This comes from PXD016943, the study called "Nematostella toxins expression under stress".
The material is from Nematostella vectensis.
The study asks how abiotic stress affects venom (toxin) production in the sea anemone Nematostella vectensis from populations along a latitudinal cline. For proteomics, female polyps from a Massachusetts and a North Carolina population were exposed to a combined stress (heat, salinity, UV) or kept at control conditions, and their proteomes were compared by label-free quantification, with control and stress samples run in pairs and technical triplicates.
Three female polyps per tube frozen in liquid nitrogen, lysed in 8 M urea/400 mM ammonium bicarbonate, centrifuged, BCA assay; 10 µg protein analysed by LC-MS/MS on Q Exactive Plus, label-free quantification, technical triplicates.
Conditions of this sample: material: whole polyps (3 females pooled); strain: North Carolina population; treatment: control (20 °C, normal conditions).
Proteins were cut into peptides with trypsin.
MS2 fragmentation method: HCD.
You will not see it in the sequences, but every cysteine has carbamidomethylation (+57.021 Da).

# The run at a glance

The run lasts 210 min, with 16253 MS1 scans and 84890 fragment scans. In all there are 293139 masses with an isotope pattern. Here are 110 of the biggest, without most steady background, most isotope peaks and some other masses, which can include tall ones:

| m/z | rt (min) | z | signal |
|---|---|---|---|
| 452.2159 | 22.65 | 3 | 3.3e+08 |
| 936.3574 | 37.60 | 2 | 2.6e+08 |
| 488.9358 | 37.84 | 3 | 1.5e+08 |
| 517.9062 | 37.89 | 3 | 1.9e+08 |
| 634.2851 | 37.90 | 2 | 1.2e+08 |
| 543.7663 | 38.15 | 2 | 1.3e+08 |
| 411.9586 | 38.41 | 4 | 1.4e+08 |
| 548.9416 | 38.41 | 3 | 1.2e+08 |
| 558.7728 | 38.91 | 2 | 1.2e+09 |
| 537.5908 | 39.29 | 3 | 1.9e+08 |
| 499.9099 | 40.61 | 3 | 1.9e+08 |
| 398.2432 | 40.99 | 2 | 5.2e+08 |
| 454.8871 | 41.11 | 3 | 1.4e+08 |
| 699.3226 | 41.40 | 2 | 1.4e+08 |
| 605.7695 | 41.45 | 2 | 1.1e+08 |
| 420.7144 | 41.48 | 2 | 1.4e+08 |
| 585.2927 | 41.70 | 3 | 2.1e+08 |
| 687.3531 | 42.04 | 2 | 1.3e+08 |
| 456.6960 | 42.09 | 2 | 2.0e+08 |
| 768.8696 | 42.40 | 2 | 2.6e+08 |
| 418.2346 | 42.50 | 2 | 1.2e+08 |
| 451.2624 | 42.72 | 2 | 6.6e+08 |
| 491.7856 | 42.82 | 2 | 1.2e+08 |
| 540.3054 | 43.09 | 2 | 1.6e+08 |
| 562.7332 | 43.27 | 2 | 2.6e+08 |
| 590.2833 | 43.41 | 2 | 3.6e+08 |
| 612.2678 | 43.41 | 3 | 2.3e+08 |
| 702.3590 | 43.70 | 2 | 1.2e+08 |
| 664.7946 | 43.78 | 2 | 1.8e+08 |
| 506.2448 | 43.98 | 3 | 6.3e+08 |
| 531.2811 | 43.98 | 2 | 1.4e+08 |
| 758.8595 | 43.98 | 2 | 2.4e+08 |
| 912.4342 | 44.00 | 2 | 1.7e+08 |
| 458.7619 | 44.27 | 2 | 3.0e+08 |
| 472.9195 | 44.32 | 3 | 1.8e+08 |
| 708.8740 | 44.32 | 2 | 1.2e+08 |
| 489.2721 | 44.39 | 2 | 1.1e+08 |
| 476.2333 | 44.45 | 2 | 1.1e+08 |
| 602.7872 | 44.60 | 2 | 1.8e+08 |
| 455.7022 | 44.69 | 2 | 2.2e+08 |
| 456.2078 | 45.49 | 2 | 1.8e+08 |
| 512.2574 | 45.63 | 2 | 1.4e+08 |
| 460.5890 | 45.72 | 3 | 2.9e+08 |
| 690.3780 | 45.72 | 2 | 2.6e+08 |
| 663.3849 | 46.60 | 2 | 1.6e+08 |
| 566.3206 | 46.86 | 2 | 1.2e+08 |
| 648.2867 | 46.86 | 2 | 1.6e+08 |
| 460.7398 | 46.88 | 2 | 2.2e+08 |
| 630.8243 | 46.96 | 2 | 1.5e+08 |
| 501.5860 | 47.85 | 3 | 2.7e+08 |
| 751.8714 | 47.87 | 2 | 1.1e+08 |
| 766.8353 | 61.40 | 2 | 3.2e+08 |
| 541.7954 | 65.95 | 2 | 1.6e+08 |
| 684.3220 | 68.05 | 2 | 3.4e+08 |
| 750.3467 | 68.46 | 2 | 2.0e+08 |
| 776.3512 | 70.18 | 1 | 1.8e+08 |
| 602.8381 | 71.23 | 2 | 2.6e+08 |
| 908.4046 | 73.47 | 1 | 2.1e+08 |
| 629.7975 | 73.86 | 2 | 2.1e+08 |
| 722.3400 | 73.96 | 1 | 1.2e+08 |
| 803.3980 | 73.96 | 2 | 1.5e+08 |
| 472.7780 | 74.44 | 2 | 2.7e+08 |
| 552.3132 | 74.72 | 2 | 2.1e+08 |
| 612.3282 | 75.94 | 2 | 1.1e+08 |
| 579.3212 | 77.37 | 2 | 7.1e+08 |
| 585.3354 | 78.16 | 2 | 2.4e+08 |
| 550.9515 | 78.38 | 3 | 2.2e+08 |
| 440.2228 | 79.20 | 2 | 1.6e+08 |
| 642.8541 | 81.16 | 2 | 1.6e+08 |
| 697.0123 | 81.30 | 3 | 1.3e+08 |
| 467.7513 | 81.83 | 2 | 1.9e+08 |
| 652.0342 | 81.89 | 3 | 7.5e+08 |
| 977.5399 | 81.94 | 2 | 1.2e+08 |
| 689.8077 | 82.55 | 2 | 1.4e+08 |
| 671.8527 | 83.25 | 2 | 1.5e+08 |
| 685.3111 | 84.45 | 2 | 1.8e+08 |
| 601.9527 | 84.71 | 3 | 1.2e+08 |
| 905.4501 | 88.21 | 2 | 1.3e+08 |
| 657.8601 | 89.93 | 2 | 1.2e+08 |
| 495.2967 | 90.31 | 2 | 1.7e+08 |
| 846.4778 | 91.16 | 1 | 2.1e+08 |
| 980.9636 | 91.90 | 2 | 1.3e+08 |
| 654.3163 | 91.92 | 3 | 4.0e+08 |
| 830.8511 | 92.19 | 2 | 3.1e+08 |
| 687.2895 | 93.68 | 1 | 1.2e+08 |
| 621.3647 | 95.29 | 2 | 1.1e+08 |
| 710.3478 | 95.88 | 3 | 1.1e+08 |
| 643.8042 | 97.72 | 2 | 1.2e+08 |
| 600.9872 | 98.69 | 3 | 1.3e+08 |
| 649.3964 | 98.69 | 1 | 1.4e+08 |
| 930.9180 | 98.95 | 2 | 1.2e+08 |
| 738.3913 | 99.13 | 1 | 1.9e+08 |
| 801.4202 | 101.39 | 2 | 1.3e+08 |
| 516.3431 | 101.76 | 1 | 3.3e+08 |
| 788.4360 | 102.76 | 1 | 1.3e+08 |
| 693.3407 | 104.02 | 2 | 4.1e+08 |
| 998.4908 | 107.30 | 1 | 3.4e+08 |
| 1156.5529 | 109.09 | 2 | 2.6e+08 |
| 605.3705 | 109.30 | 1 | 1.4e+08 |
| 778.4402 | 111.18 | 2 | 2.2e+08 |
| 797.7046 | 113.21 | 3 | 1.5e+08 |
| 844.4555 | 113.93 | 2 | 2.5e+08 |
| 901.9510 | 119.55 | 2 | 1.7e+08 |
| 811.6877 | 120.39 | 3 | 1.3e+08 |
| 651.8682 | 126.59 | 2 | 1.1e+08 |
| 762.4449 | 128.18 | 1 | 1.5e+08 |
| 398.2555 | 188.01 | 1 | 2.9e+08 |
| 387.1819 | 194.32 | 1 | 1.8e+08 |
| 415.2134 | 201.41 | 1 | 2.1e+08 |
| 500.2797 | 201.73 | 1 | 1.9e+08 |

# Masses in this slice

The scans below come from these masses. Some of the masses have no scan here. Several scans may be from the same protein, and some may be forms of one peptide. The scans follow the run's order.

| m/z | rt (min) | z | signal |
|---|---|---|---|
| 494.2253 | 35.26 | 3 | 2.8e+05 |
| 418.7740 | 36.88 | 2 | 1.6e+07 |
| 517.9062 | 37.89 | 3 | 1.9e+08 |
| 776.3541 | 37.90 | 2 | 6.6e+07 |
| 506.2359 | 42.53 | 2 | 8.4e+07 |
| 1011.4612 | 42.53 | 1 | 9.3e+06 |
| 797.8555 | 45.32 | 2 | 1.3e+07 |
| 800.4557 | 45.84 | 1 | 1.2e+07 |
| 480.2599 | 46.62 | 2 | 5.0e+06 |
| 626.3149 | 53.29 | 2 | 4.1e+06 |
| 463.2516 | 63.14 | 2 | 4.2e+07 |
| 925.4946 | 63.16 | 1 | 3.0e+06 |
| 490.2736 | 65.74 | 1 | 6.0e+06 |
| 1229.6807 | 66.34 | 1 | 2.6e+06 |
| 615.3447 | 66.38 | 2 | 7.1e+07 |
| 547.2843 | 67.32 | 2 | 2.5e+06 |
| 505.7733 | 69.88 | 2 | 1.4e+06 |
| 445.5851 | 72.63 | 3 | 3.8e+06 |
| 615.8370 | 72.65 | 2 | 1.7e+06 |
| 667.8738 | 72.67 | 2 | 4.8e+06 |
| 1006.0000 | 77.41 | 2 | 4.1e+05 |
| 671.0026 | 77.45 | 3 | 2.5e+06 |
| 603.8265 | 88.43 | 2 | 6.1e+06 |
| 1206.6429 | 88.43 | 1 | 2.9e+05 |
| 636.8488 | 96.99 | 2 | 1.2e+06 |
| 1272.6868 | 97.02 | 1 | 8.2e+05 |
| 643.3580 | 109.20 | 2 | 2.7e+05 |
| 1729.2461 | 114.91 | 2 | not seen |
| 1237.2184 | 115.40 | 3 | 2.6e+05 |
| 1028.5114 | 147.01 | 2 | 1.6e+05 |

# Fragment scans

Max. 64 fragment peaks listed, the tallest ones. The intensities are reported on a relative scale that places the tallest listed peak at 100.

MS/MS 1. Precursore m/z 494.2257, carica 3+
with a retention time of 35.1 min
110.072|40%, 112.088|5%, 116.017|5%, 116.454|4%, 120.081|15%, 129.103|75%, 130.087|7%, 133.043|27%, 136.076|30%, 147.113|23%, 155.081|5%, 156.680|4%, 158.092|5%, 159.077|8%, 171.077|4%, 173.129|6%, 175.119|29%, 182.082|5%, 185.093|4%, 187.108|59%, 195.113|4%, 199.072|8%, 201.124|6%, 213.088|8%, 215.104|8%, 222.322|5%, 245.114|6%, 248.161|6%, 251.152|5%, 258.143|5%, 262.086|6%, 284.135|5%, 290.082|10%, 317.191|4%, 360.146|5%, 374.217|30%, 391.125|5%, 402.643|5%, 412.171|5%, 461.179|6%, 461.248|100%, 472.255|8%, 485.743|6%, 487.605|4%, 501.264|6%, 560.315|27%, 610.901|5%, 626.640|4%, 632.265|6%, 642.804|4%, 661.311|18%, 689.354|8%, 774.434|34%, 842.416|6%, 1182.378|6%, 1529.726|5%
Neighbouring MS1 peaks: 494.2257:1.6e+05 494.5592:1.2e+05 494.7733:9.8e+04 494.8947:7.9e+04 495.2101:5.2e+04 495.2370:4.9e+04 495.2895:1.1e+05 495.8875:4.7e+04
Matched peaks:
- 175.119: y1+
- 317.191: y3+
- 374.217: y4+
- 461.248: y5+
- 560.315: y6+
- 689.354: y7+
- 290.082: b2+
- 632.265: b5+
- 461.179: b7++
- 158.092: y1-NH3+
- 133.043: a1+
- 262.086: a2+
- 112.088: imm(R-NH3)
ID: CEDKVCEVSGAAR 99%

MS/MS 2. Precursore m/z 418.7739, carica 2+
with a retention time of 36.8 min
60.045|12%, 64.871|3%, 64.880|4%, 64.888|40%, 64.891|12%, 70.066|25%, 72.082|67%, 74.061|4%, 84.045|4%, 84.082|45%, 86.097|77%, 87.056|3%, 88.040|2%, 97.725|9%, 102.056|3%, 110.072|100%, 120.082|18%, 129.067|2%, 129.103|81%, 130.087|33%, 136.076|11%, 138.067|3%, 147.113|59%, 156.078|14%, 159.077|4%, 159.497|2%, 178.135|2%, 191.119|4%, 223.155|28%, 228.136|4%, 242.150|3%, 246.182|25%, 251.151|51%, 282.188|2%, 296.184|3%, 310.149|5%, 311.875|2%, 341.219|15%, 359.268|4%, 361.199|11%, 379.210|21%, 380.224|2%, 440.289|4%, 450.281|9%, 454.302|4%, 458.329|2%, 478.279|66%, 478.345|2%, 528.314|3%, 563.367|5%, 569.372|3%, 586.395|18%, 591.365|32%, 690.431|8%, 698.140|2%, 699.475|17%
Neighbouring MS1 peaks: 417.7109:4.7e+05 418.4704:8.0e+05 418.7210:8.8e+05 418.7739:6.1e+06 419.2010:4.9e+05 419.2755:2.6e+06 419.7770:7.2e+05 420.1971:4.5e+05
Matched peaks:
- 147.113: y1+
- 246.182: y2+
- 359.268: y3+
- 458.329: y4+
- 586.395: y5+
- 699.475: y6+
- 251.151: b2+
- 379.210: b3+
- 478.279: b4+
- 591.365: b5+
- 296.184: b5++
- 690.431: b6+
- 129.103: y1-H2O+
- 130.087: y1-NH3+
- 569.372: y5-NH3+
- 361.199: b3-H2O+
- 223.155: a2+
- 450.281: a4+
- 563.367: a5+
- 228.136: internal QV
- 242.150: internal LQ
- 341.219: internal LQV
- 440.289: internal QVIV
- 454.302: internal LQVI
- 72.082: imm(V)
- 84.045: imm(Q-NH3)
- 84.082: imm(K-NH3)
- 86.097: imm(L/I)
- 110.072: imm(H)
ID: HLQVIVK 99%

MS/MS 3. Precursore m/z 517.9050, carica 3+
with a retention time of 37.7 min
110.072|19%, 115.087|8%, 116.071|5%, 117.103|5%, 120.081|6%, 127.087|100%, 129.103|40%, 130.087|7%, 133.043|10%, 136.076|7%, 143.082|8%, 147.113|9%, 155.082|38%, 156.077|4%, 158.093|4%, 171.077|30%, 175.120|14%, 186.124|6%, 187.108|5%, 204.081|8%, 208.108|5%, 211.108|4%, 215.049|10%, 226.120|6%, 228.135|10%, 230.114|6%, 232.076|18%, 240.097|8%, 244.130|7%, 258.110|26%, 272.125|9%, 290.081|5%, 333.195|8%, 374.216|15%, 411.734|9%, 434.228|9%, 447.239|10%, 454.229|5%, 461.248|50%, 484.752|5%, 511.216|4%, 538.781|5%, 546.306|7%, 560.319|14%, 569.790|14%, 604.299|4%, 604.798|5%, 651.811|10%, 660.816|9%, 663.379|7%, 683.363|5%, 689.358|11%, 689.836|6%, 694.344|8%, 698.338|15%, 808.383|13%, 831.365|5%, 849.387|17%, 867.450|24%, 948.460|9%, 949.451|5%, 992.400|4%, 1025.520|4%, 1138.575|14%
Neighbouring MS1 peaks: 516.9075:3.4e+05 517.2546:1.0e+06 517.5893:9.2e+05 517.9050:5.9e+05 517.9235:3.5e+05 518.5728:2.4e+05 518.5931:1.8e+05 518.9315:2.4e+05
Against scan 1, this peptide measures about 71.04 Da heavier. Recurring here: scan 1's y1+, y4+, y5+, y6+ and y7+.
Matched peaks:
- 175.120: y1+
- 374.216: y4+
- 461.248: y5+
- 560.319: y6+
- 689.358: y7+
- 849.387: y8+
- 948.460: y9+
- 538.781: y10++
- 660.816: y12++
- 232.076: b2+
- 158.093: y1-NH3+
- 651.811: y12-H2O++
- 204.081: a2+
- 226.120: internal VSG-H2O
- 244.130: internal VSG
- 133.043: imm(C(cam))
ID: ACEDKVCEVSGAAR 99%

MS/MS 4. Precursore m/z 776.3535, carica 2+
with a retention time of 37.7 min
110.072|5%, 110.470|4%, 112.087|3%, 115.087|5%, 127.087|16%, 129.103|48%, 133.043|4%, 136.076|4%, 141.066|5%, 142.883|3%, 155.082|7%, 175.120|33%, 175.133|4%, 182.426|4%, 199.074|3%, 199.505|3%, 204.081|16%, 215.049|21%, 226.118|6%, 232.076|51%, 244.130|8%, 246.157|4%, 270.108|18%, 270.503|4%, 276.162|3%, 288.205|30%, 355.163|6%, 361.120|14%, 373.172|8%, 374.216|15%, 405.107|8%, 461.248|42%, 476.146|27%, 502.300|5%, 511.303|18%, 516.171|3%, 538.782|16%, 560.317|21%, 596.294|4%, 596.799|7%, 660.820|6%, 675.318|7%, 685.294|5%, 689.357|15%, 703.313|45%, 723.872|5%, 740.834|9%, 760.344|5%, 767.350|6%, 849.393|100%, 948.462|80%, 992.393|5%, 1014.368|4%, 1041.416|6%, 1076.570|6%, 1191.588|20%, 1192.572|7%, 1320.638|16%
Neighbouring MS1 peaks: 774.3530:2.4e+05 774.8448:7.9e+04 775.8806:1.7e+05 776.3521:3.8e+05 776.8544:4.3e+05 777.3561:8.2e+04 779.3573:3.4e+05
The same neutral mass as scan 3, at another charge and at about the same time. Shared peaks include scan 3's y4+, y5+, y6+, y7+, y8+, y9+, y10++ and y12++.
Matched peaks:
- 175.120: y1+
- 246.157: y2+
- 374.216: y4+
- 461.248: y5+
- 560.317: y6+
- 689.357: y7+
- 849.393: y8+
- 948.462: y9+
- 1076.570: y10+
- 538.782: y10++
- 1191.588: y11+
- 596.294: y11++
- 1320.638: y12+
- 660.820: y12++
- 740.834: y13++
- 232.076: b2+
- 361.120: b3+
- 476.146: b4+
- 703.313: b6+
- 992.393: b8+
- 685.294: b6-H2O+
- 204.081: a2+
- 675.318: a6+
- 767.350: precursor-H2O++
- 244.130: internal DK
- 355.163: internal EDK-H2O
- 373.172: internal EDK
- 405.107: internal CED
- 112.087: imm(R-NH3)
- 133.043: imm(C(cam))
ID: ACEDKVCEVSGAAR 99%

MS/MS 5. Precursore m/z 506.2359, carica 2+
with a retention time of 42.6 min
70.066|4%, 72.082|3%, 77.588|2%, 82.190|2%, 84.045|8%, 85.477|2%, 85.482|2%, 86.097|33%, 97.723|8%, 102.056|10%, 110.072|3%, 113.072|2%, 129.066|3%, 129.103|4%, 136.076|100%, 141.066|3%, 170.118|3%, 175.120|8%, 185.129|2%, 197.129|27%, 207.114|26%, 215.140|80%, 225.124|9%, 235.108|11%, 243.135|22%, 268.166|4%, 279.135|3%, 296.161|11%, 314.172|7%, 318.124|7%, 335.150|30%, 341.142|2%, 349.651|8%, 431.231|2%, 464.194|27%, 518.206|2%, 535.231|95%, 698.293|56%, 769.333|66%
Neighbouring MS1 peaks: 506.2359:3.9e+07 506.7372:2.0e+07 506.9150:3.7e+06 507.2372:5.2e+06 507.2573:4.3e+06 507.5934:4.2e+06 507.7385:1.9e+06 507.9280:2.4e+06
Matched peaks:
- 175.120: y1+
- 335.150: y2+
- 464.194: y3+
- 535.231: y4+
- 698.293: y5+
- 349.651: y5++
- 769.333: y6+
- 243.135: b2+
- 314.172: b3+
- 318.124: y2-NH3+
- 518.206: y4-NH3+
- 225.124: b2-H2O+
- 296.161: b3-H2O+
- 102.056: a1+
- 215.140: a2+
- 185.129: internal LA
- 207.114: internal AY-CO
- 235.108: internal AY
- 84.045: imm(E-H2O)
- 86.097: imm(L/I)
- 136.076: imm(Y)
ID: ELAYAECR 99%

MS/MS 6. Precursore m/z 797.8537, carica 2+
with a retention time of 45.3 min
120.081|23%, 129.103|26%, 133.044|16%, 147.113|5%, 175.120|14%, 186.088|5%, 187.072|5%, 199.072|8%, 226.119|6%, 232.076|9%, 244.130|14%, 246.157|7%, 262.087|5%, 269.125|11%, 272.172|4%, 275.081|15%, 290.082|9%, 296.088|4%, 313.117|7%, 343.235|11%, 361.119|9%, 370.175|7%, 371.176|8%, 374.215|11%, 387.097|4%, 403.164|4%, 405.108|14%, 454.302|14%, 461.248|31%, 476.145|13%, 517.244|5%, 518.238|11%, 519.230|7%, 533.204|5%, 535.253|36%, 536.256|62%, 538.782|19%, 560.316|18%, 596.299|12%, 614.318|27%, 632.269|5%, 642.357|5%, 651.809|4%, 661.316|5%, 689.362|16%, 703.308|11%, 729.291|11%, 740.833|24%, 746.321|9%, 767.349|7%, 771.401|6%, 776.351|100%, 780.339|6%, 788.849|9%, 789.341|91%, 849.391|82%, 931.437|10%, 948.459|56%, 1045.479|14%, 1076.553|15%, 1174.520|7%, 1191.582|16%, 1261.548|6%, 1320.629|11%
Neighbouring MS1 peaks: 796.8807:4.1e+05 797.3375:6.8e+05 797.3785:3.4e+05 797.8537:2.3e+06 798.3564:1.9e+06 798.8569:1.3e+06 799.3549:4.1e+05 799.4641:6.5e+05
Compared with scan 3, this peptide measures about 43.00 Da heavier. Shared peaks include scan 3's y1+, y4+, y5+, y6+, y7+, y8+, y9+ and y10++. Moved by the same mass: that scan's b2+ to 275.081.
Matched peaks:
- 175.120: y1+
- 246.157: y2+
- 374.215: y4+
- 461.248: y5+
- 560.316: y6+
- 689.362: y7+
- 849.391: y8+
- 948.459: y9+
- 1076.553: y10+
- 538.782: y10++
- 1191.582: y11+
- 596.299: y11++
- 1320.629: y12+
- 740.833: y13++
- 275.081: b2+
- 746.321: b6+
- 931.437: y9-NH3+
- 651.809: y12-H2O++
- 729.291: b6-NH3+
- 788.849: precursor-H2O++
- 789.341: precursor-NH3++
- 244.130: internal DK
- 262.087: internal CE-CO
- 290.082: internal CE
- 387.097: internal CED-H2O
- 405.108: internal CED
- 517.244: internal KVCE
- 533.204: internal CEDK
- 133.044: imm(C(cam))
ID: [Carbamyl]-ACEDKVCEVSGAAR 85%

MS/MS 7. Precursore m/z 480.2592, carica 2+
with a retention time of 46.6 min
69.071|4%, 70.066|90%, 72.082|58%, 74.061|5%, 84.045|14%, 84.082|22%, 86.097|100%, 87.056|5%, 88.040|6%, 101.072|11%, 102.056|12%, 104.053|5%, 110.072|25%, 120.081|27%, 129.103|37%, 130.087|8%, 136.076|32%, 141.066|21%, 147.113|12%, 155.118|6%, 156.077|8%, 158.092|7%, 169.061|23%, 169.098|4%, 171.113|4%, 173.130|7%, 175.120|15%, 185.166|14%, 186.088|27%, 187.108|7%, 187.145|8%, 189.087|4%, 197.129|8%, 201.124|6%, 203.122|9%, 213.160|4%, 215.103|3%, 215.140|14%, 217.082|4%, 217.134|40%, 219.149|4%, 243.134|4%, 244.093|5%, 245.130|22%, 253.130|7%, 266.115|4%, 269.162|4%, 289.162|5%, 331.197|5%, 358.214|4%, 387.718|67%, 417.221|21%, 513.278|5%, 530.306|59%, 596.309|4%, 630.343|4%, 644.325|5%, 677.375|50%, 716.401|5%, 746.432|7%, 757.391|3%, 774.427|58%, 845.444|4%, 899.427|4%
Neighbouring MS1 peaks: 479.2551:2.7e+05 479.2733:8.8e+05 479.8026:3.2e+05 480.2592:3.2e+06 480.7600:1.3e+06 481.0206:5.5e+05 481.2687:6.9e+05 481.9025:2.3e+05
Matched peaks:
- 175.120: y1+
- 289.162: y2+
- 417.221: y3+
- 530.306: y4+
- 677.375: y5+
- 774.427: y6+
- 387.718: y6++
- 186.088: b2+
- 513.278: y4-NH3+
- 169.061: b2-NH3+
- 266.115: b3-NH3+
- 158.092: a2+
- 217.134: internal PF-CO
- 245.130: internal PF
- 358.214: internal PFL
- 70.066: imm(P)
- 84.045: imm(Q-NH3)
- 86.097: imm(L/I)
- 87.056: imm(N)
- 101.072: imm(Q)
- 120.081: imm(F)
ID: ANPFLQNR 99%

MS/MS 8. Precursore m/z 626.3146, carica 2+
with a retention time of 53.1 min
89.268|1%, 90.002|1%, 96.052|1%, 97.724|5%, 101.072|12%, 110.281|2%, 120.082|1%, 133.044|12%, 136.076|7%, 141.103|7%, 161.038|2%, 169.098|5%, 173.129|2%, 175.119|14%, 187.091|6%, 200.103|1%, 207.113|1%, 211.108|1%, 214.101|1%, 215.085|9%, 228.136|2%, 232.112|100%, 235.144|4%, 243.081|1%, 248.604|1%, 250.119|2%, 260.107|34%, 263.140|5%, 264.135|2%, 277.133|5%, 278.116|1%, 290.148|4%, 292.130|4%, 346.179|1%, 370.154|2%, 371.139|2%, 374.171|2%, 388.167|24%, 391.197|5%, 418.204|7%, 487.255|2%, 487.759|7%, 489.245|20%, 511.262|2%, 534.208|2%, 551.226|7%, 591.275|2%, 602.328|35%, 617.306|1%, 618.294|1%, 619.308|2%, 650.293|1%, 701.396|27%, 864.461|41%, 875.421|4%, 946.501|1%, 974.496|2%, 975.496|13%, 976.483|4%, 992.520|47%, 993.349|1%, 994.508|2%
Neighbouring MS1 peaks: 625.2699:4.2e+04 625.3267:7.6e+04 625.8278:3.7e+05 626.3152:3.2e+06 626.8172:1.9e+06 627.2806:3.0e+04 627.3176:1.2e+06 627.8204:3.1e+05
Matched peaks:
- 175.119: y1+
- 290.148: y2+
- 418.204: y3+
- 489.245: y4+
- 602.328: y5+
- 701.396: y6+
- 864.461: y7+
- 992.520: y8+
- 260.107: b2+
- 388.167: b3+
- 551.226: b4+
- 650.293: b5+
- 975.496: y8-NH3+
- 487.759: y8-H2O++
- 370.154: b3-H2O+
- 371.139: b3-NH3+
- 534.208: b4-NH3+
- 133.044: a1+
- 232.112: a2+
- 617.306: precursor-H2O++
- 200.103: internal AQ
- 228.136: internal VQ
- 235.144: internal YV-CO
- 263.140: internal YV
- 264.135: internal QY-CO
- 292.130: internal QY
- 391.197: internal VQY
- 101.072: imm(Q)
- 136.076: imm(Y)
ID: CVQYVLAQDR 99%

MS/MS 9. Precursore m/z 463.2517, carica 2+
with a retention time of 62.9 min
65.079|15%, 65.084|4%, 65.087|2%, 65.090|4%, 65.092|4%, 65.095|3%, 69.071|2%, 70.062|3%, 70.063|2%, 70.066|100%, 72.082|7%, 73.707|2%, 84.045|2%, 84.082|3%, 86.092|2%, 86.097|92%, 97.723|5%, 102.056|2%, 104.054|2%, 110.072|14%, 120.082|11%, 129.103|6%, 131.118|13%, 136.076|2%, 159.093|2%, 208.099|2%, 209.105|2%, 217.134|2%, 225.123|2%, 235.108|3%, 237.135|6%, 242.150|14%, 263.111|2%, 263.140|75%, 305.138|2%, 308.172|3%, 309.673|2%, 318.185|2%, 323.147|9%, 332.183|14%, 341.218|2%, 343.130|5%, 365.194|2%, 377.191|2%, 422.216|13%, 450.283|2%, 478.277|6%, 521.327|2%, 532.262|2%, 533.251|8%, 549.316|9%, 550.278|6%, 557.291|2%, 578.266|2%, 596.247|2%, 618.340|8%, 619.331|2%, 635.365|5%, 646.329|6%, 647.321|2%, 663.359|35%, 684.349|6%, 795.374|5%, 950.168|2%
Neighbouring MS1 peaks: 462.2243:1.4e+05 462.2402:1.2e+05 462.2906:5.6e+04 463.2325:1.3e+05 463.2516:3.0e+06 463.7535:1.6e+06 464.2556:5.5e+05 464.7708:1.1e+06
Matched peaks:
- 263.140: y2+
- 684.349: y6+
- 242.150: b2+
- 341.218: b3+
- 478.277: b4+
- 549.316: b5+
- 663.359: b6+
- 332.183: b6++
- 795.374: y7-NH3+
- 225.123: b2-NH3+
- 646.329: b6-NH3+
- 450.283: a4+
- 635.365: a6+
- 209.105: internal HA
- 237.135: internal VH
- 308.172: internal VHA
- 323.147: internal HAN
- 365.194: internal QVH
- 422.216: internal VHAN
- 70.066: imm(P)
- 72.082: imm(V)
- 84.045: imm(Q-NH3)
- 86.097: imm(L/I)
- 110.072: imm(H)
- 120.082: imm(F)
ID: IQVHANPF 90%

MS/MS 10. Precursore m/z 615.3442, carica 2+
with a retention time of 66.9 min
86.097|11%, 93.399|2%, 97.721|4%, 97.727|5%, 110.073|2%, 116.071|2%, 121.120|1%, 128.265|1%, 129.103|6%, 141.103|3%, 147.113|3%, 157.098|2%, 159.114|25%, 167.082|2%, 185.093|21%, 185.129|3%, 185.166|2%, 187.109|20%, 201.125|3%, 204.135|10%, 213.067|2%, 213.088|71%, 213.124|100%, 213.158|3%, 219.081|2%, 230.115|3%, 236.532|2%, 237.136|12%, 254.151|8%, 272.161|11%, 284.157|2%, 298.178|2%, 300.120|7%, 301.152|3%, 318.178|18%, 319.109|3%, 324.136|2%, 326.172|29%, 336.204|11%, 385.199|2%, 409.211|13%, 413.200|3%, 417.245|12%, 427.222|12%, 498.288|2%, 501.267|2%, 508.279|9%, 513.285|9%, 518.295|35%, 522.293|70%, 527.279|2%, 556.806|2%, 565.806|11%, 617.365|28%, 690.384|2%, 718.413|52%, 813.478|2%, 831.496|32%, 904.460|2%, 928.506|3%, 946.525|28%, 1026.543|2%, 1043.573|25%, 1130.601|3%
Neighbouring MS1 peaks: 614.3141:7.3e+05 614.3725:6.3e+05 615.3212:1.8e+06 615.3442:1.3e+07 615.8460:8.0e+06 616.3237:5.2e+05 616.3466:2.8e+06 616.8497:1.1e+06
Matched peaks:
- 147.113: y1+
- 204.135: y2+
- 318.178: y3+
- 417.245: y4+
- 518.295: y5+
- 617.365: y6+
- 718.413: y7+
- 831.496: y8+
- 946.525: y9+
- 1043.573: y10+
- 522.293: y10++
- 1130.601: y11+
- 565.806: y11++
- 187.109: b2+
- 1026.543: b10+
- 129.103: y1-H2O+
- 301.152: y3-NH3+
- 501.267: y5-NH3+
- 813.478: y8-H2O+
- 928.506: y9-H2O+
- 513.285: y10-H2O++
- 556.806: y11-H2O++
- 159.114: a2+
- 157.098: internal SP-CO
- 167.082: internal SP-H2O
- 185.093: internal SP
- 201.125: internal TV
- 213.088: internal PD
- 300.120: internal SPD
- 326.172: internal PDL
- 427.222: internal PDLT
- 86.097: imm(L/I)
ID: VSPDLTVTVNGK 99%

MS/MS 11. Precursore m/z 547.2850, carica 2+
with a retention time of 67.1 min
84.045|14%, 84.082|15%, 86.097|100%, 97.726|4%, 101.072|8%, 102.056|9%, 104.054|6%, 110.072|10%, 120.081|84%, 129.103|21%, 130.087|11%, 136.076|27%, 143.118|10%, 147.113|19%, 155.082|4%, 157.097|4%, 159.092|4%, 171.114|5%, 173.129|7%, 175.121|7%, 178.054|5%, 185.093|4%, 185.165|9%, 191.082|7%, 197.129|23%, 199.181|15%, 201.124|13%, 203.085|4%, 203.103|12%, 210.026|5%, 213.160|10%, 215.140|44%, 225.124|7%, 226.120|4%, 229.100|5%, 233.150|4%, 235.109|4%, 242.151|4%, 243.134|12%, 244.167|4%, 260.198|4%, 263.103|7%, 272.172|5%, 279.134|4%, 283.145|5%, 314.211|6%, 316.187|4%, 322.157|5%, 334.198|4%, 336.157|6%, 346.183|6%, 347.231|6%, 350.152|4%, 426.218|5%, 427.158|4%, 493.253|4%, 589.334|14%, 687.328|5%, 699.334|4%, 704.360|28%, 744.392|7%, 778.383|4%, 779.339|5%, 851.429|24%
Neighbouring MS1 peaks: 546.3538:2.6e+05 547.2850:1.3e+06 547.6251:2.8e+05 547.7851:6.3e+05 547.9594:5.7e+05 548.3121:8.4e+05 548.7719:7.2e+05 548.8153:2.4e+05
Matched peaks:
- 147.113: y1+
- 260.198: y2+
- 347.231: y3+
- 589.334: y5+
- 704.360: y6+
- 851.429: y7+
- 426.218: y7++
- 243.134: b2+
- 129.103: y1-H2O+
- 130.087: y1-NH3+
- 687.328: y6-NH3+
- 225.124: b2-H2O+
- 102.056: a1+
- 215.140: a2+
- 173.129: internal SI-CO
- 201.124: internal SI
- 235.109: internal FD-CO
- 263.103: internal FD
- 84.045: imm(E-H2O)
- 84.082: imm(K-NH3)
- 86.097: imm(L/I)
- 101.072: imm(Q)
- 120.081: imm(F)
ID: ELFDNQSIK 99%

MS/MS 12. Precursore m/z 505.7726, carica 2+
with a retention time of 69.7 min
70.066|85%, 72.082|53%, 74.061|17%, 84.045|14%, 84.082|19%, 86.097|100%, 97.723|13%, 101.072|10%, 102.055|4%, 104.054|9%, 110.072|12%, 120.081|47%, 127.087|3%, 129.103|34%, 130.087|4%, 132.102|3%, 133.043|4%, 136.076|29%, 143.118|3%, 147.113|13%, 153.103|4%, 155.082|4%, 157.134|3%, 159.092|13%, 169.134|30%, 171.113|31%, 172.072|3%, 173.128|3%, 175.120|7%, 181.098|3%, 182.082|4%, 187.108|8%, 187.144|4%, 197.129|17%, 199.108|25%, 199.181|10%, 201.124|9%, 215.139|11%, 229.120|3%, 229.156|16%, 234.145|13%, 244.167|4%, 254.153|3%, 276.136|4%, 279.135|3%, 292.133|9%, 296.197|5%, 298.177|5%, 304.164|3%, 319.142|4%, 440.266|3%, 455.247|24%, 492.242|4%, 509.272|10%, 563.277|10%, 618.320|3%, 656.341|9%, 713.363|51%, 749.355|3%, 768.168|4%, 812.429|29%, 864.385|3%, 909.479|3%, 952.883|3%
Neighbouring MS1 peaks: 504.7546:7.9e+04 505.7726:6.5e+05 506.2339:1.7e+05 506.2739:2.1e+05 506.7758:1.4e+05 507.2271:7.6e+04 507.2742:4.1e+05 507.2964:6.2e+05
Matched peaks:
- 147.113: y1+
- 234.145: y2+
- 509.272: y4+
- 656.341: y5+
- 713.363: y6+
- 812.429: y7+
- 909.479: y8+
- 455.247: y8++
- 199.108: b2+
- 298.177: b3+
- 129.103: y1-H2O+
- 130.087: y1-NH3+
- 492.242: y4-NH3+
- 181.098: b2-H2O+
- 74.061: a1+
- 171.113: a2+
- 169.134: internal PV-CO
- 197.129: internal PV
- 254.153: internal PVG
- 276.136: internal FQ
- 304.164: internal VGF
- 70.066: imm(P)
- 72.082: imm(V)
- 84.045: imm(Q-NH3)
- 84.082: imm(K-NH3)
- 101.072: imm(Q)
- 120.081: imm(F)
ID: TPVGFFQSK 99%

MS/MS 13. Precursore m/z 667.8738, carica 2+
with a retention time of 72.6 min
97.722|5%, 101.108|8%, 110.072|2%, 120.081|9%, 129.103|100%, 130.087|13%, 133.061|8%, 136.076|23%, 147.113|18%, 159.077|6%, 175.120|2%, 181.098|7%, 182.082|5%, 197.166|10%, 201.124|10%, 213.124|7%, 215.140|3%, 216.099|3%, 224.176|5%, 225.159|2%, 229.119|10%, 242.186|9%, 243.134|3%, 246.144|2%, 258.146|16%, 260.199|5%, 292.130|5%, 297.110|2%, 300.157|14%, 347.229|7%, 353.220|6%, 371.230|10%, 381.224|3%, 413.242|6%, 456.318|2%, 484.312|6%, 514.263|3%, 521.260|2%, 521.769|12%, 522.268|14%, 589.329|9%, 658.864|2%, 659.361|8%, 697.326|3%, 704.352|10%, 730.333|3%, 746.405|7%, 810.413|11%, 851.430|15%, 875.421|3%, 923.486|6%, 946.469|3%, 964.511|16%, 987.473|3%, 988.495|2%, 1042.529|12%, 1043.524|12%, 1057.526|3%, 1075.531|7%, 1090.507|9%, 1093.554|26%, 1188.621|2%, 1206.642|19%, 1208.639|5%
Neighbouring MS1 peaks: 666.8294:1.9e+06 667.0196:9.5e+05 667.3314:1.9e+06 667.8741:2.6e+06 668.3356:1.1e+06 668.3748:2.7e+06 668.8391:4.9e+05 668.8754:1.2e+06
Relative to scan 11, this peptide measures about 241.18 Da heavier. The peaks in common include scan 11's y1+, y2+, y3+, y5+, y6+ and y7+. Moved by the same mass: scan 11's b2+ to 484.312 (b4+ here).
Matched peaks:
- 147.113: y1+
- 260.199: y2+
- 347.229: y3+
- 589.329: y5+
- 704.352: y6+
- 851.430: y7+
- 964.511: y8+
- 1093.554: y9+
- 1206.642: y10+
- 242.186: b2+
- 371.230: b3+
- 484.312: b4+
- 746.405: b6+
- 988.495: b8+
- 1075.531: b9+
- 1188.621: b10+
- 129.103: y1-H2O+
- 130.087: y1-NH3+
- 224.176: b2-H2O+
- 225.159: b2-NH3+
- 353.220: b3-H2O+
- 1057.526: b9-H2O+
- 101.108: a1+
- 456.318: a4+
- 658.864: precursor-H2O++
- 659.361: precursor-NH3++
- 120.081: imm(F)
ID: KLELFDNQSIK 99%

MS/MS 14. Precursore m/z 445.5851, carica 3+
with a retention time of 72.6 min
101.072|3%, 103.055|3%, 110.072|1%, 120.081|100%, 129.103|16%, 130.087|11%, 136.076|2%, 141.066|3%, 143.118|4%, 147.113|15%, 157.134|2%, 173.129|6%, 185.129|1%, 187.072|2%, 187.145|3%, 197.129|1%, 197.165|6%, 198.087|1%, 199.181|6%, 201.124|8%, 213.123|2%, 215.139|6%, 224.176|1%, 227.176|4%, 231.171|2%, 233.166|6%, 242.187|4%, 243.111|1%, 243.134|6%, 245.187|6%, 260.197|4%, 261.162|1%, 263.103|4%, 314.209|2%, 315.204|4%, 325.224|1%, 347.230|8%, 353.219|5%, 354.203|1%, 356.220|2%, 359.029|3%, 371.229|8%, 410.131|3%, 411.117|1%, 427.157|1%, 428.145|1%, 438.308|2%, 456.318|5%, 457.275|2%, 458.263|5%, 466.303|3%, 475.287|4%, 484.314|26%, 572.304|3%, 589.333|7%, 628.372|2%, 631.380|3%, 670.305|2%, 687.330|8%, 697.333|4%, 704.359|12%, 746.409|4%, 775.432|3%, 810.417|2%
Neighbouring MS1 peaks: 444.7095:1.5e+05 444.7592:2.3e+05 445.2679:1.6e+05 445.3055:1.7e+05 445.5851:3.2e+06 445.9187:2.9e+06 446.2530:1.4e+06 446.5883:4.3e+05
Same neutral mass as scan 13, in a different charge state and at about the same time. Recurring here: that scan's b3+, b4+, b6+, y1+, y2+, y3+, y5+ and y6+.
Matched peaks:
- 147.113: y1+
- 260.197: y2+
- 347.230: y3+
- 475.287: y4+
- 589.333: y5+
- 704.359: y6+
- 242.187: b2+
- 371.229: b3+
- 484.314: b4+
- 631.380: b5+
- 746.409: b6+
- 129.103: y1-H2O+
- 130.087: y1-NH3+
- 457.275: y4-H2O+
- 458.263: y4-NH3+
- 572.304: y5-NH3+
- 687.330: y6-NH3+
- 224.176: b2-H2O+
- 353.219: b3-H2O+
- 354.203: b3-NH3+
- 466.303: b4-H2O+
- 456.318: a4+
- 173.129: internal SI-CO
- 201.124: internal SI
- 215.139: internal LE-CO
- 233.166: internal LF-CO
- 243.111: internal NQ
- 243.134: internal LE
- 261.162: internal LF
- 263.103: internal FD
- 356.220: internal LEL
- 101.072: imm(Q)
- 120.081: imm(F)
ID: KLELFDNQSIK 99%

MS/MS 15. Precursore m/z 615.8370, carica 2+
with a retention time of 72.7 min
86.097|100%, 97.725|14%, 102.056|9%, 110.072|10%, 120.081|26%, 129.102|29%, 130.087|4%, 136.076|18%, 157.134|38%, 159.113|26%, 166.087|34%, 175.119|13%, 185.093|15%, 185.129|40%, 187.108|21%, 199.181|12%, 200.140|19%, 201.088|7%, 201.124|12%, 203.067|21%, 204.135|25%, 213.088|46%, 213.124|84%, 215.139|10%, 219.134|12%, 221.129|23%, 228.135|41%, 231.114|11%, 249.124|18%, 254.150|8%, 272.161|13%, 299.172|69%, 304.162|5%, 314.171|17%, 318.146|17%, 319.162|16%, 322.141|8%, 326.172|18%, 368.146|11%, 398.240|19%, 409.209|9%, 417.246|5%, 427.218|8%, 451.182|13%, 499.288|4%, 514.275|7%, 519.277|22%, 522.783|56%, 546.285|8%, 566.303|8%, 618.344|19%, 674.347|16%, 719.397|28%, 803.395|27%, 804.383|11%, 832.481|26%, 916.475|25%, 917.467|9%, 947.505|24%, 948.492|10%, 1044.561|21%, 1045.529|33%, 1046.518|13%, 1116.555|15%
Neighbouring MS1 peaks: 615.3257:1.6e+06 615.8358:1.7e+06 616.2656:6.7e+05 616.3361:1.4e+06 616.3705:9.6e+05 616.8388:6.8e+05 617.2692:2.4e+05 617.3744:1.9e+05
Relative to scan 10, the neutral mass is about 0.99 Da heavier. Shared peaks include that scan's b2+ and y2+. Shifted by that mass: scan 10's y3+ to 319.162, y5+ to 519.277, y6+ to 618.344, y7+ to 719.397, y8+ to 832.481.
Matched peaks:
- 204.135: y2+
- 319.162: y3+
- 519.277: y5+
- 618.344: y6+
- 719.397: y7+
- 832.481: y8+
- 947.505: y9+
- 1044.561: y10+
- 522.783: y10++
- 566.303: y11++
- 187.108: b2+
- 129.102: y1-H2O+
- 130.087: y1-NH3+
- 514.275: y10-NH3++
- 159.113: a2+
- 326.172: internal PDL
- 427.218: internal PDLT
- 86.097: imm(L/I)
ID: VSPDLTVTVN[Deamidated]GK 98%

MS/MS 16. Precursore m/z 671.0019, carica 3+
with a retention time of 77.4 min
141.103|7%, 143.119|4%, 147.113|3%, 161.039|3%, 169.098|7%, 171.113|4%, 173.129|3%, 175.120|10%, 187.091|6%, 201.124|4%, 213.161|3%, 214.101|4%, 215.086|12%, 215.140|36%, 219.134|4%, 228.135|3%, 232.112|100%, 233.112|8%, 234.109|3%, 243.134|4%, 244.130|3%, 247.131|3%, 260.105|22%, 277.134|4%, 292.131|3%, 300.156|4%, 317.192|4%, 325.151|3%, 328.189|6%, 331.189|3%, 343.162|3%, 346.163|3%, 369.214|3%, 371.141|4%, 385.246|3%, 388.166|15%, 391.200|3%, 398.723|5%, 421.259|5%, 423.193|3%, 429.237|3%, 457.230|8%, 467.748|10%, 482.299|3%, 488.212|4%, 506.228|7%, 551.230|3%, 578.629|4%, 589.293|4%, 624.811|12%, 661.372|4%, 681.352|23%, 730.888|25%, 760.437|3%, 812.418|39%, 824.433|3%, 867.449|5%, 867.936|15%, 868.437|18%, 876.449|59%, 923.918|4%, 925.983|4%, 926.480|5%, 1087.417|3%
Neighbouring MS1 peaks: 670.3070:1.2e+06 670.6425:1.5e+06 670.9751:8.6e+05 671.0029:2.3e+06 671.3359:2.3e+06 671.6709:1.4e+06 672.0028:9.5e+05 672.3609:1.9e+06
Compared with scan 8, the neutral mass is about 759.37 Da heavier. Recurring here: scan 8's b2+, b3+, b4+ and y1+.
Matched peaks:
- 175.120: y1+
- 421.259: y3+
- 467.748: y7++
- 589.293: y9++
- 624.811: y10++
- 681.352: y11++
- 730.888: y12++
- 812.418: y13++
- 876.449: y14++
- 925.983: y15++
- 260.105: b2+
- 388.166: b3+
- 551.230: b4+
- 867.449: y14-H2O++
- 867.936: y14-NH3++
- 371.141: b3-NH3+
- 232.112: a2+
- 213.161: internal VL
- 228.135: internal VQ
- 292.131: internal QY
- 325.151: internal NEV-H2O
- 343.162: internal NEV
- 391.200: internal VQY
- 868.437: y14-NH3++ isotope
- 926.480: y15++ isotope
ID: CVQYVLAQDRNNEVFR 99%

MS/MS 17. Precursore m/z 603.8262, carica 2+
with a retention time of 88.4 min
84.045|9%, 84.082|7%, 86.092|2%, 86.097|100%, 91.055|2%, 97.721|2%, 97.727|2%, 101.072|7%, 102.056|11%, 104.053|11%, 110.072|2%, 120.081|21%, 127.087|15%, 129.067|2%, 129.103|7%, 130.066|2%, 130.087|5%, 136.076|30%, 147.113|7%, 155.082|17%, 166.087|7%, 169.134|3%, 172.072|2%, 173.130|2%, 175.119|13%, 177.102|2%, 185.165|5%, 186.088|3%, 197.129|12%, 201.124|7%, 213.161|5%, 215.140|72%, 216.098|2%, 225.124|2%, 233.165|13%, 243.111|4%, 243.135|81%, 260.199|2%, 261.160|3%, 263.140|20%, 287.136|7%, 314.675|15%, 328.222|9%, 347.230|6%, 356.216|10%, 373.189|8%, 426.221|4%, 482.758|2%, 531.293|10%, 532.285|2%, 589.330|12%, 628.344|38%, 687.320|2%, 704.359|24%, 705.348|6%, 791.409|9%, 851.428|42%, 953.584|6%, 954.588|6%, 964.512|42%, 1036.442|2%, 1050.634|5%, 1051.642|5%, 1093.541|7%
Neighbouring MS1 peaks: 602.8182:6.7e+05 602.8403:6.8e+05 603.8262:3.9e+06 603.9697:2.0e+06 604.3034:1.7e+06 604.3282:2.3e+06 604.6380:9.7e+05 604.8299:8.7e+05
Compared with scan 11, this peptide measures about 113.08 Da heavier. Shared peaks include that scan's y1+, y2+, y3+, y5+, y6+, y7+ and y7++. Shifted by that mass: that scan's b2+ to 356.216 (b3+ here).
Matched peaks:
- 147.113: y1+
- 260.199: y2+
- 347.230: y3+
- 589.330: y5+
- 704.359: y6+
- 851.428: y7+
- 426.221: y7++
- 964.512: y8+
- 482.758: y8++
- 1093.541: y9+
- 243.135: b2+
- 356.216: b3+
- 129.103: y1-H2O+
- 130.087: y1-NH3+
- 225.124: b2-H2O+
- 215.140: a2+
- 328.222: a3+
- 173.130: internal SI-CO
- 201.124: internal SI
- 216.098: internal QS
- 233.165: internal LF-CO
- 243.111: internal NQ
- 261.160: internal LF
- 84.045: imm(E-H2O)
- 84.082: imm(K-NH3)
- 86.097: imm(L/I)
- 101.072: imm(Q)
- 102.056: imm(E)
- 120.081: imm(F)
ID: LELFDNQSIK 99%

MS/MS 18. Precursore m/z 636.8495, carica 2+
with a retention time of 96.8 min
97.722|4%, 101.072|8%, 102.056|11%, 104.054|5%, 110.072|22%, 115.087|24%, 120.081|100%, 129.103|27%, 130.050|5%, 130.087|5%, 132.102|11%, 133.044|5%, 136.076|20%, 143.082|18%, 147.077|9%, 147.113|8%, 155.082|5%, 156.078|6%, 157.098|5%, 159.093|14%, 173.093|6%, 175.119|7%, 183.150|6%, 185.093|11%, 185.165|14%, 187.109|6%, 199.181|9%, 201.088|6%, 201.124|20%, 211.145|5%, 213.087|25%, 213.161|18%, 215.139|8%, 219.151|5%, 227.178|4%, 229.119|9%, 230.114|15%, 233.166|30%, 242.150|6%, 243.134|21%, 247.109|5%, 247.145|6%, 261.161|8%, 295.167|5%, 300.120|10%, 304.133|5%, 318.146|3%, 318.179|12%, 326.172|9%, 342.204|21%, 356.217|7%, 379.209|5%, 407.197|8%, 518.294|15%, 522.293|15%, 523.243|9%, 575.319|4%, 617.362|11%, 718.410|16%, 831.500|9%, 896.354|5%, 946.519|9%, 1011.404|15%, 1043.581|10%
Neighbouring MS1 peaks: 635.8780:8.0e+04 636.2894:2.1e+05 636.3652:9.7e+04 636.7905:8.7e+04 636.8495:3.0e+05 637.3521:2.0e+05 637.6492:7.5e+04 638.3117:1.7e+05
Relative to scan 10, this peptide measures about 43.01 Da heavier. Shared peaks include scan 10's y3+, y5+, y6+, y7+, y8+, y9+, y10+ and y10++. Moved by the same mass: scan 10's b2+ to 230.114.
Matched peaks:
- 147.113: y1+
- 318.179: y3+
- 518.294: y5+
- 617.362: y6+
- 718.410: y7+
- 831.500: y8+
- 946.519: y9+
- 1043.581: y10+
- 522.293: y10++
- 143.082: b1+
- 230.114: b2+
- 129.103: y1-H2O+
- 130.087: y1-NH3+
- 187.109: y2-NH3+
- 115.087: a1+
- 300.120: internal SPD
- 326.172: internal PDL
ID: [Carbamyl]-VSPDLTVTVNGK 85%

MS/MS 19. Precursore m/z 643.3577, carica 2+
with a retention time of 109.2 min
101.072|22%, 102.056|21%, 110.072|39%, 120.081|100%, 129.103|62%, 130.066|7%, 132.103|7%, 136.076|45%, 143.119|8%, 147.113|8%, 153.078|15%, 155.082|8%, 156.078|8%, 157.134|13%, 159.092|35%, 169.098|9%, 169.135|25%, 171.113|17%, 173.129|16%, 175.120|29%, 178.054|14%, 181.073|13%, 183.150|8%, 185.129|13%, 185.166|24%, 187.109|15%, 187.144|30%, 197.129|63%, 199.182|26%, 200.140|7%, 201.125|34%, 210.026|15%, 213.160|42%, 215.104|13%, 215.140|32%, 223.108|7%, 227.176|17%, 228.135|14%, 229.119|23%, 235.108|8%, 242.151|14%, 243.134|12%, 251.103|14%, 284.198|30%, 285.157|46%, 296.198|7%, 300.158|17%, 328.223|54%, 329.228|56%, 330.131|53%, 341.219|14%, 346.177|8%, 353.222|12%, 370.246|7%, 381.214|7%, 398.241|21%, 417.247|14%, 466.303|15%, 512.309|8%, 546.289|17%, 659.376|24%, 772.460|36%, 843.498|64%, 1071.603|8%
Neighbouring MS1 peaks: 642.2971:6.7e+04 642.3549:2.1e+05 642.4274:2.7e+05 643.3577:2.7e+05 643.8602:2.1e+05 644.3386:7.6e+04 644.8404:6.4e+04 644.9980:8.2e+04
Matched peaks:
- 175.120: y1+
- 417.247: y3+
- 546.289: y4+
- 659.376: y5+
- 772.460: y6+
- 843.498: y7+
- 1071.603: y9+
- 215.104: b2+
- 330.131: b3+
- 187.109: a2+
- 102.056: imm(E)
ID: VDDIALLELER 99%

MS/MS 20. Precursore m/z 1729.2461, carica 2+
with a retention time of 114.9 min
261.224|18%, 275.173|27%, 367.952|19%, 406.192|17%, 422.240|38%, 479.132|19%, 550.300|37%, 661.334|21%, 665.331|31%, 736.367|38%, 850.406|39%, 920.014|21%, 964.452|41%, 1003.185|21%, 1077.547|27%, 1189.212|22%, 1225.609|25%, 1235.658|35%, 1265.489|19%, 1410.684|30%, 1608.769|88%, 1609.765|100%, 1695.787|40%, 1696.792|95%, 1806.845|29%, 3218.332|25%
Matched peaks:
- 275.173: y2+
- 422.240: y3+
- 550.300: y4+
- 665.331: y5+
- 736.367: y6+
- 850.406: y7+
- 964.452: y8+
- 1077.547: y9+
- 1410.684: y12+
- 1608.769: y14+
- 1695.787: y15+
- 1806.845: y16-NH3+
- 1609.765: y14+ isotope
- 1696.792: y15+ isotope
ID: GLCGDM[Oxidation]NGEQYDEFQSPTGEFLNNADQFQK selected as M+2 80% / GLCGDM[Oxidation]N[Deamidated]GEQYDEFQSPTGEFLNNADQFQK selected as M+1 10%

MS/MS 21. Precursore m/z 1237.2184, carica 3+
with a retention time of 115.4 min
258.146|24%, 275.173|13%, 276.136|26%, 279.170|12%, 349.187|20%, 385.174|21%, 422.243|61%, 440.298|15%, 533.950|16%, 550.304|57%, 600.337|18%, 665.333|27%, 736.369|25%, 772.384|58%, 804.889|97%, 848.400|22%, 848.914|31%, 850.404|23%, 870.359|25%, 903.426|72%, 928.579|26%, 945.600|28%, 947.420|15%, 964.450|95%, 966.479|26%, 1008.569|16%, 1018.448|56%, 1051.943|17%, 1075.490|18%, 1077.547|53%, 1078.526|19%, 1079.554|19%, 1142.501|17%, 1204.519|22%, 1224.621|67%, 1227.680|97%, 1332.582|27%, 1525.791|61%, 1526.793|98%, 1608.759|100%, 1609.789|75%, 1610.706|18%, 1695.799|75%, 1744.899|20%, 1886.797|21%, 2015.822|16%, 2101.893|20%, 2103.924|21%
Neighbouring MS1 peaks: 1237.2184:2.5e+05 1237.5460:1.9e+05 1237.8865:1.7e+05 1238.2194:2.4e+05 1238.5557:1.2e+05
Matched peaks:
- 275.173: y2+
- 422.243: y3+
- 550.304: y4+
- 665.333: y5+
- 736.369: y6+
- 850.404: y7+
- 964.450: y8+
- 1077.547: y9+
- 1224.621: y10+
- 1608.759: y14+
- 804.889: y14++
- 1695.799: y15+
- 848.400: y15++
- 440.298: b4+
- 600.337: b5+
- 772.384: b7+
- 903.426: b8+
- 1018.448: b9+
- 1075.490: b10+
- 1204.519: b11+
- 1332.582: b12+
- 870.359: b15++
- 1886.797: b16+
- 2101.893: b18+
- 258.146: y2-NH3+
- 947.420: y8-NH3+
- 276.136: internal FQ
- 385.174: internal PTGE
ID: LRGLCGDMN[Deamidated]GEQYDEFQSPTGEFLNNADQFQK 99%

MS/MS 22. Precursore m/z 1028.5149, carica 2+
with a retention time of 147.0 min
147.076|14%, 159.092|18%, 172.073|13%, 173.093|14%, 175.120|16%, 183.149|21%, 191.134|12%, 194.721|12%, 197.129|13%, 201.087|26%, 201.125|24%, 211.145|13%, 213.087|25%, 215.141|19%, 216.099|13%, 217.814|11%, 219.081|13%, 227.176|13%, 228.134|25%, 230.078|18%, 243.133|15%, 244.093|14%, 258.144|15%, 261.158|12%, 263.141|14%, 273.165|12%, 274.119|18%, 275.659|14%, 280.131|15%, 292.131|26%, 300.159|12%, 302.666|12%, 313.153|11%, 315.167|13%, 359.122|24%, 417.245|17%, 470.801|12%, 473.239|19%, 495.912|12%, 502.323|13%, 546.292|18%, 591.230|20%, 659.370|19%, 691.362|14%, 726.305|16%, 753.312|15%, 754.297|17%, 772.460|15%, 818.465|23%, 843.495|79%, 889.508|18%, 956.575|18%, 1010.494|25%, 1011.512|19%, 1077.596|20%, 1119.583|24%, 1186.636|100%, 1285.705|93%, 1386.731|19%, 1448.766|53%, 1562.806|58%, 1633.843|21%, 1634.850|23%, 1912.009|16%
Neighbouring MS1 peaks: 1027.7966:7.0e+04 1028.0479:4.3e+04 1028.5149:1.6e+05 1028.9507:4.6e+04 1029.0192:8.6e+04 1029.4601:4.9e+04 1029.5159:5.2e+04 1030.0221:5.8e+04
Relative to scan 19, the neutral mass is about 770.31 Da heavier. Shared peaks include scan 19's y1+, y3+, y4+, y5+, y6+ and y7+.
Matched peaks:
- 175.120: y1+
- 417.245: y3+
- 546.292: y4+
- 659.370: y5+
- 772.460: y6+
- 843.495: y7+
- 956.575: y8+
- 1186.636: y10+
- 1285.705: y11+
- 1448.766: y12+
- 1562.806: y13+
- 1633.843: y14+
- 292.131: b3+
- 274.119: b3-H2O+
- 591.230: b6-NH3+
- 753.312: b7-H2O+
- 754.297: b7-NH3+
- 215.141: internal LE-CO
- 219.081: internal SM
- 227.176: internal LL
- 243.133: internal LE
- 263.141: internal YV
- 1634.850: y14+ isotope
ID: GFSMANYVDDIALLELER 99%

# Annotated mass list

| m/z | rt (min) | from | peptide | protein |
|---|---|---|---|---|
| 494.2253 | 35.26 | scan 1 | CEDKVCEVSGAAR | Vitellogenin (A7S177) |
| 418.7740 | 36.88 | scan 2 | HLQVIVK | Vitellogenin (A7S177) |
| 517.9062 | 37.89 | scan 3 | ACEDKVCEVSGAAR | Vitellogenin (A7S177) |
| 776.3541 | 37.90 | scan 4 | ACEDKVCEVSGAAR | Vitellogenin (A7S177) |
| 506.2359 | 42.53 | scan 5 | ELAYAECR | Vitellogenin (A7S177) |
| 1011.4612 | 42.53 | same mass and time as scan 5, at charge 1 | ELAYAECR | Vitellogenin (A7S177) |
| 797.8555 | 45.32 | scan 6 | [Carbamyl]-ACEDKVCEVSGAAR | Vitellogenin (A7S177) |
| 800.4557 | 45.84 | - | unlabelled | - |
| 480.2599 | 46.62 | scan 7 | ANPFLQNR | Vitellogenin (A7S177) |
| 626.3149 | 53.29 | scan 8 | CVQYVLAQDR | Vitellogenin (A7S177) |
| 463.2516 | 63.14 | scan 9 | IQVHANPF | Vitellogenin (A7S177) |
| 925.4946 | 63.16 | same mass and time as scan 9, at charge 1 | IQVHANPF | Vitellogenin (A7S177) |
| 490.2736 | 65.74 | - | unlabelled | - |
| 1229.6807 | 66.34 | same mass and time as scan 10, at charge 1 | VSPDLTVTVNGK | Vitellogenin (A7S177) |
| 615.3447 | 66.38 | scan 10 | VSPDLTVTVNGK | Vitellogenin (A7S177) |
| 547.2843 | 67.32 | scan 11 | ELFDNQSIK | Vitellogenin (A7S177) |
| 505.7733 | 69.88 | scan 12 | TPVGFFQSK | Vitellogenin (A7S177) |
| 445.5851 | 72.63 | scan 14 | KLELFDNQSIK | Vitellogenin (A7S177) |
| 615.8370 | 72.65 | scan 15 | VSPDLTVTVN[Deamidated]GK | Vitellogenin (A7S177) |
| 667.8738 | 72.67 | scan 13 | KLELFDNQSIK | Vitellogenin (A7S177) |
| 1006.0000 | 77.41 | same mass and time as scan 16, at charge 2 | CVQYVLAQDRNNEVFR | Vitellogenin (A7S177) |
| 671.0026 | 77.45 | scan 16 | CVQYVLAQDRNNEVFR | Vitellogenin (A7S177) |
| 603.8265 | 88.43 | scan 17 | LELFDNQSIK | Vitellogenin (A7S177) |
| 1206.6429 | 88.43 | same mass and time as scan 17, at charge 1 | LELFDNQSIK | Vitellogenin (A7S177) |
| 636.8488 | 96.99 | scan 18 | [Carbamyl]-VSPDLTVTVNGK | Vitellogenin (A7S177) |
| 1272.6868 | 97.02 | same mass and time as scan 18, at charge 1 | [Carbamyl]-VSPDLTVTVNGK | Vitellogenin (A7S177) |
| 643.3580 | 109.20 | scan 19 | VDDIALLELER | Peptidase S1 domain-containing protein (A7SNF6) |
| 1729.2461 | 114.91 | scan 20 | GLCGDM[Oxidation]NGEQYDEFQSPTGEFLNNADQFQK selected as M+2 (uncertain) | Vitellogenin (A7S177) |
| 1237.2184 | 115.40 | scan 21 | LRGLCGDMN[Deamidated]GEQYDEFQSPTGEFLNNADQFQK | Vitellogenin (A7S177) |
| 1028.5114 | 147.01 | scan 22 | GFSMANYVDDIALLELER | Peptidase S1 domain-containing protein (A7SNF6) |

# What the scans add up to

- Scans 1, 2, 3, 4, 5, 6, 7, 8, 9, 10, 11, 12, 13, 14, 15, 16, 17, 18, 20 and 21: 15 peptides of Vitellogenin (NEMVEDRAFT_v1g205229, A7S177). These scans cover residues 1286-1294, 1314-1321, 1326-1336, 1344-1359, 1371-1377, 1386-1411 and 1439-1482 of its 1488 residues.
- Scans 19 and 22: 2 peptides of Peptidase S1 domain-containing protein (NEMVEDRAFT_v1g124717, A7SNF6). These scans cover residues 82-99 of its 227 residues.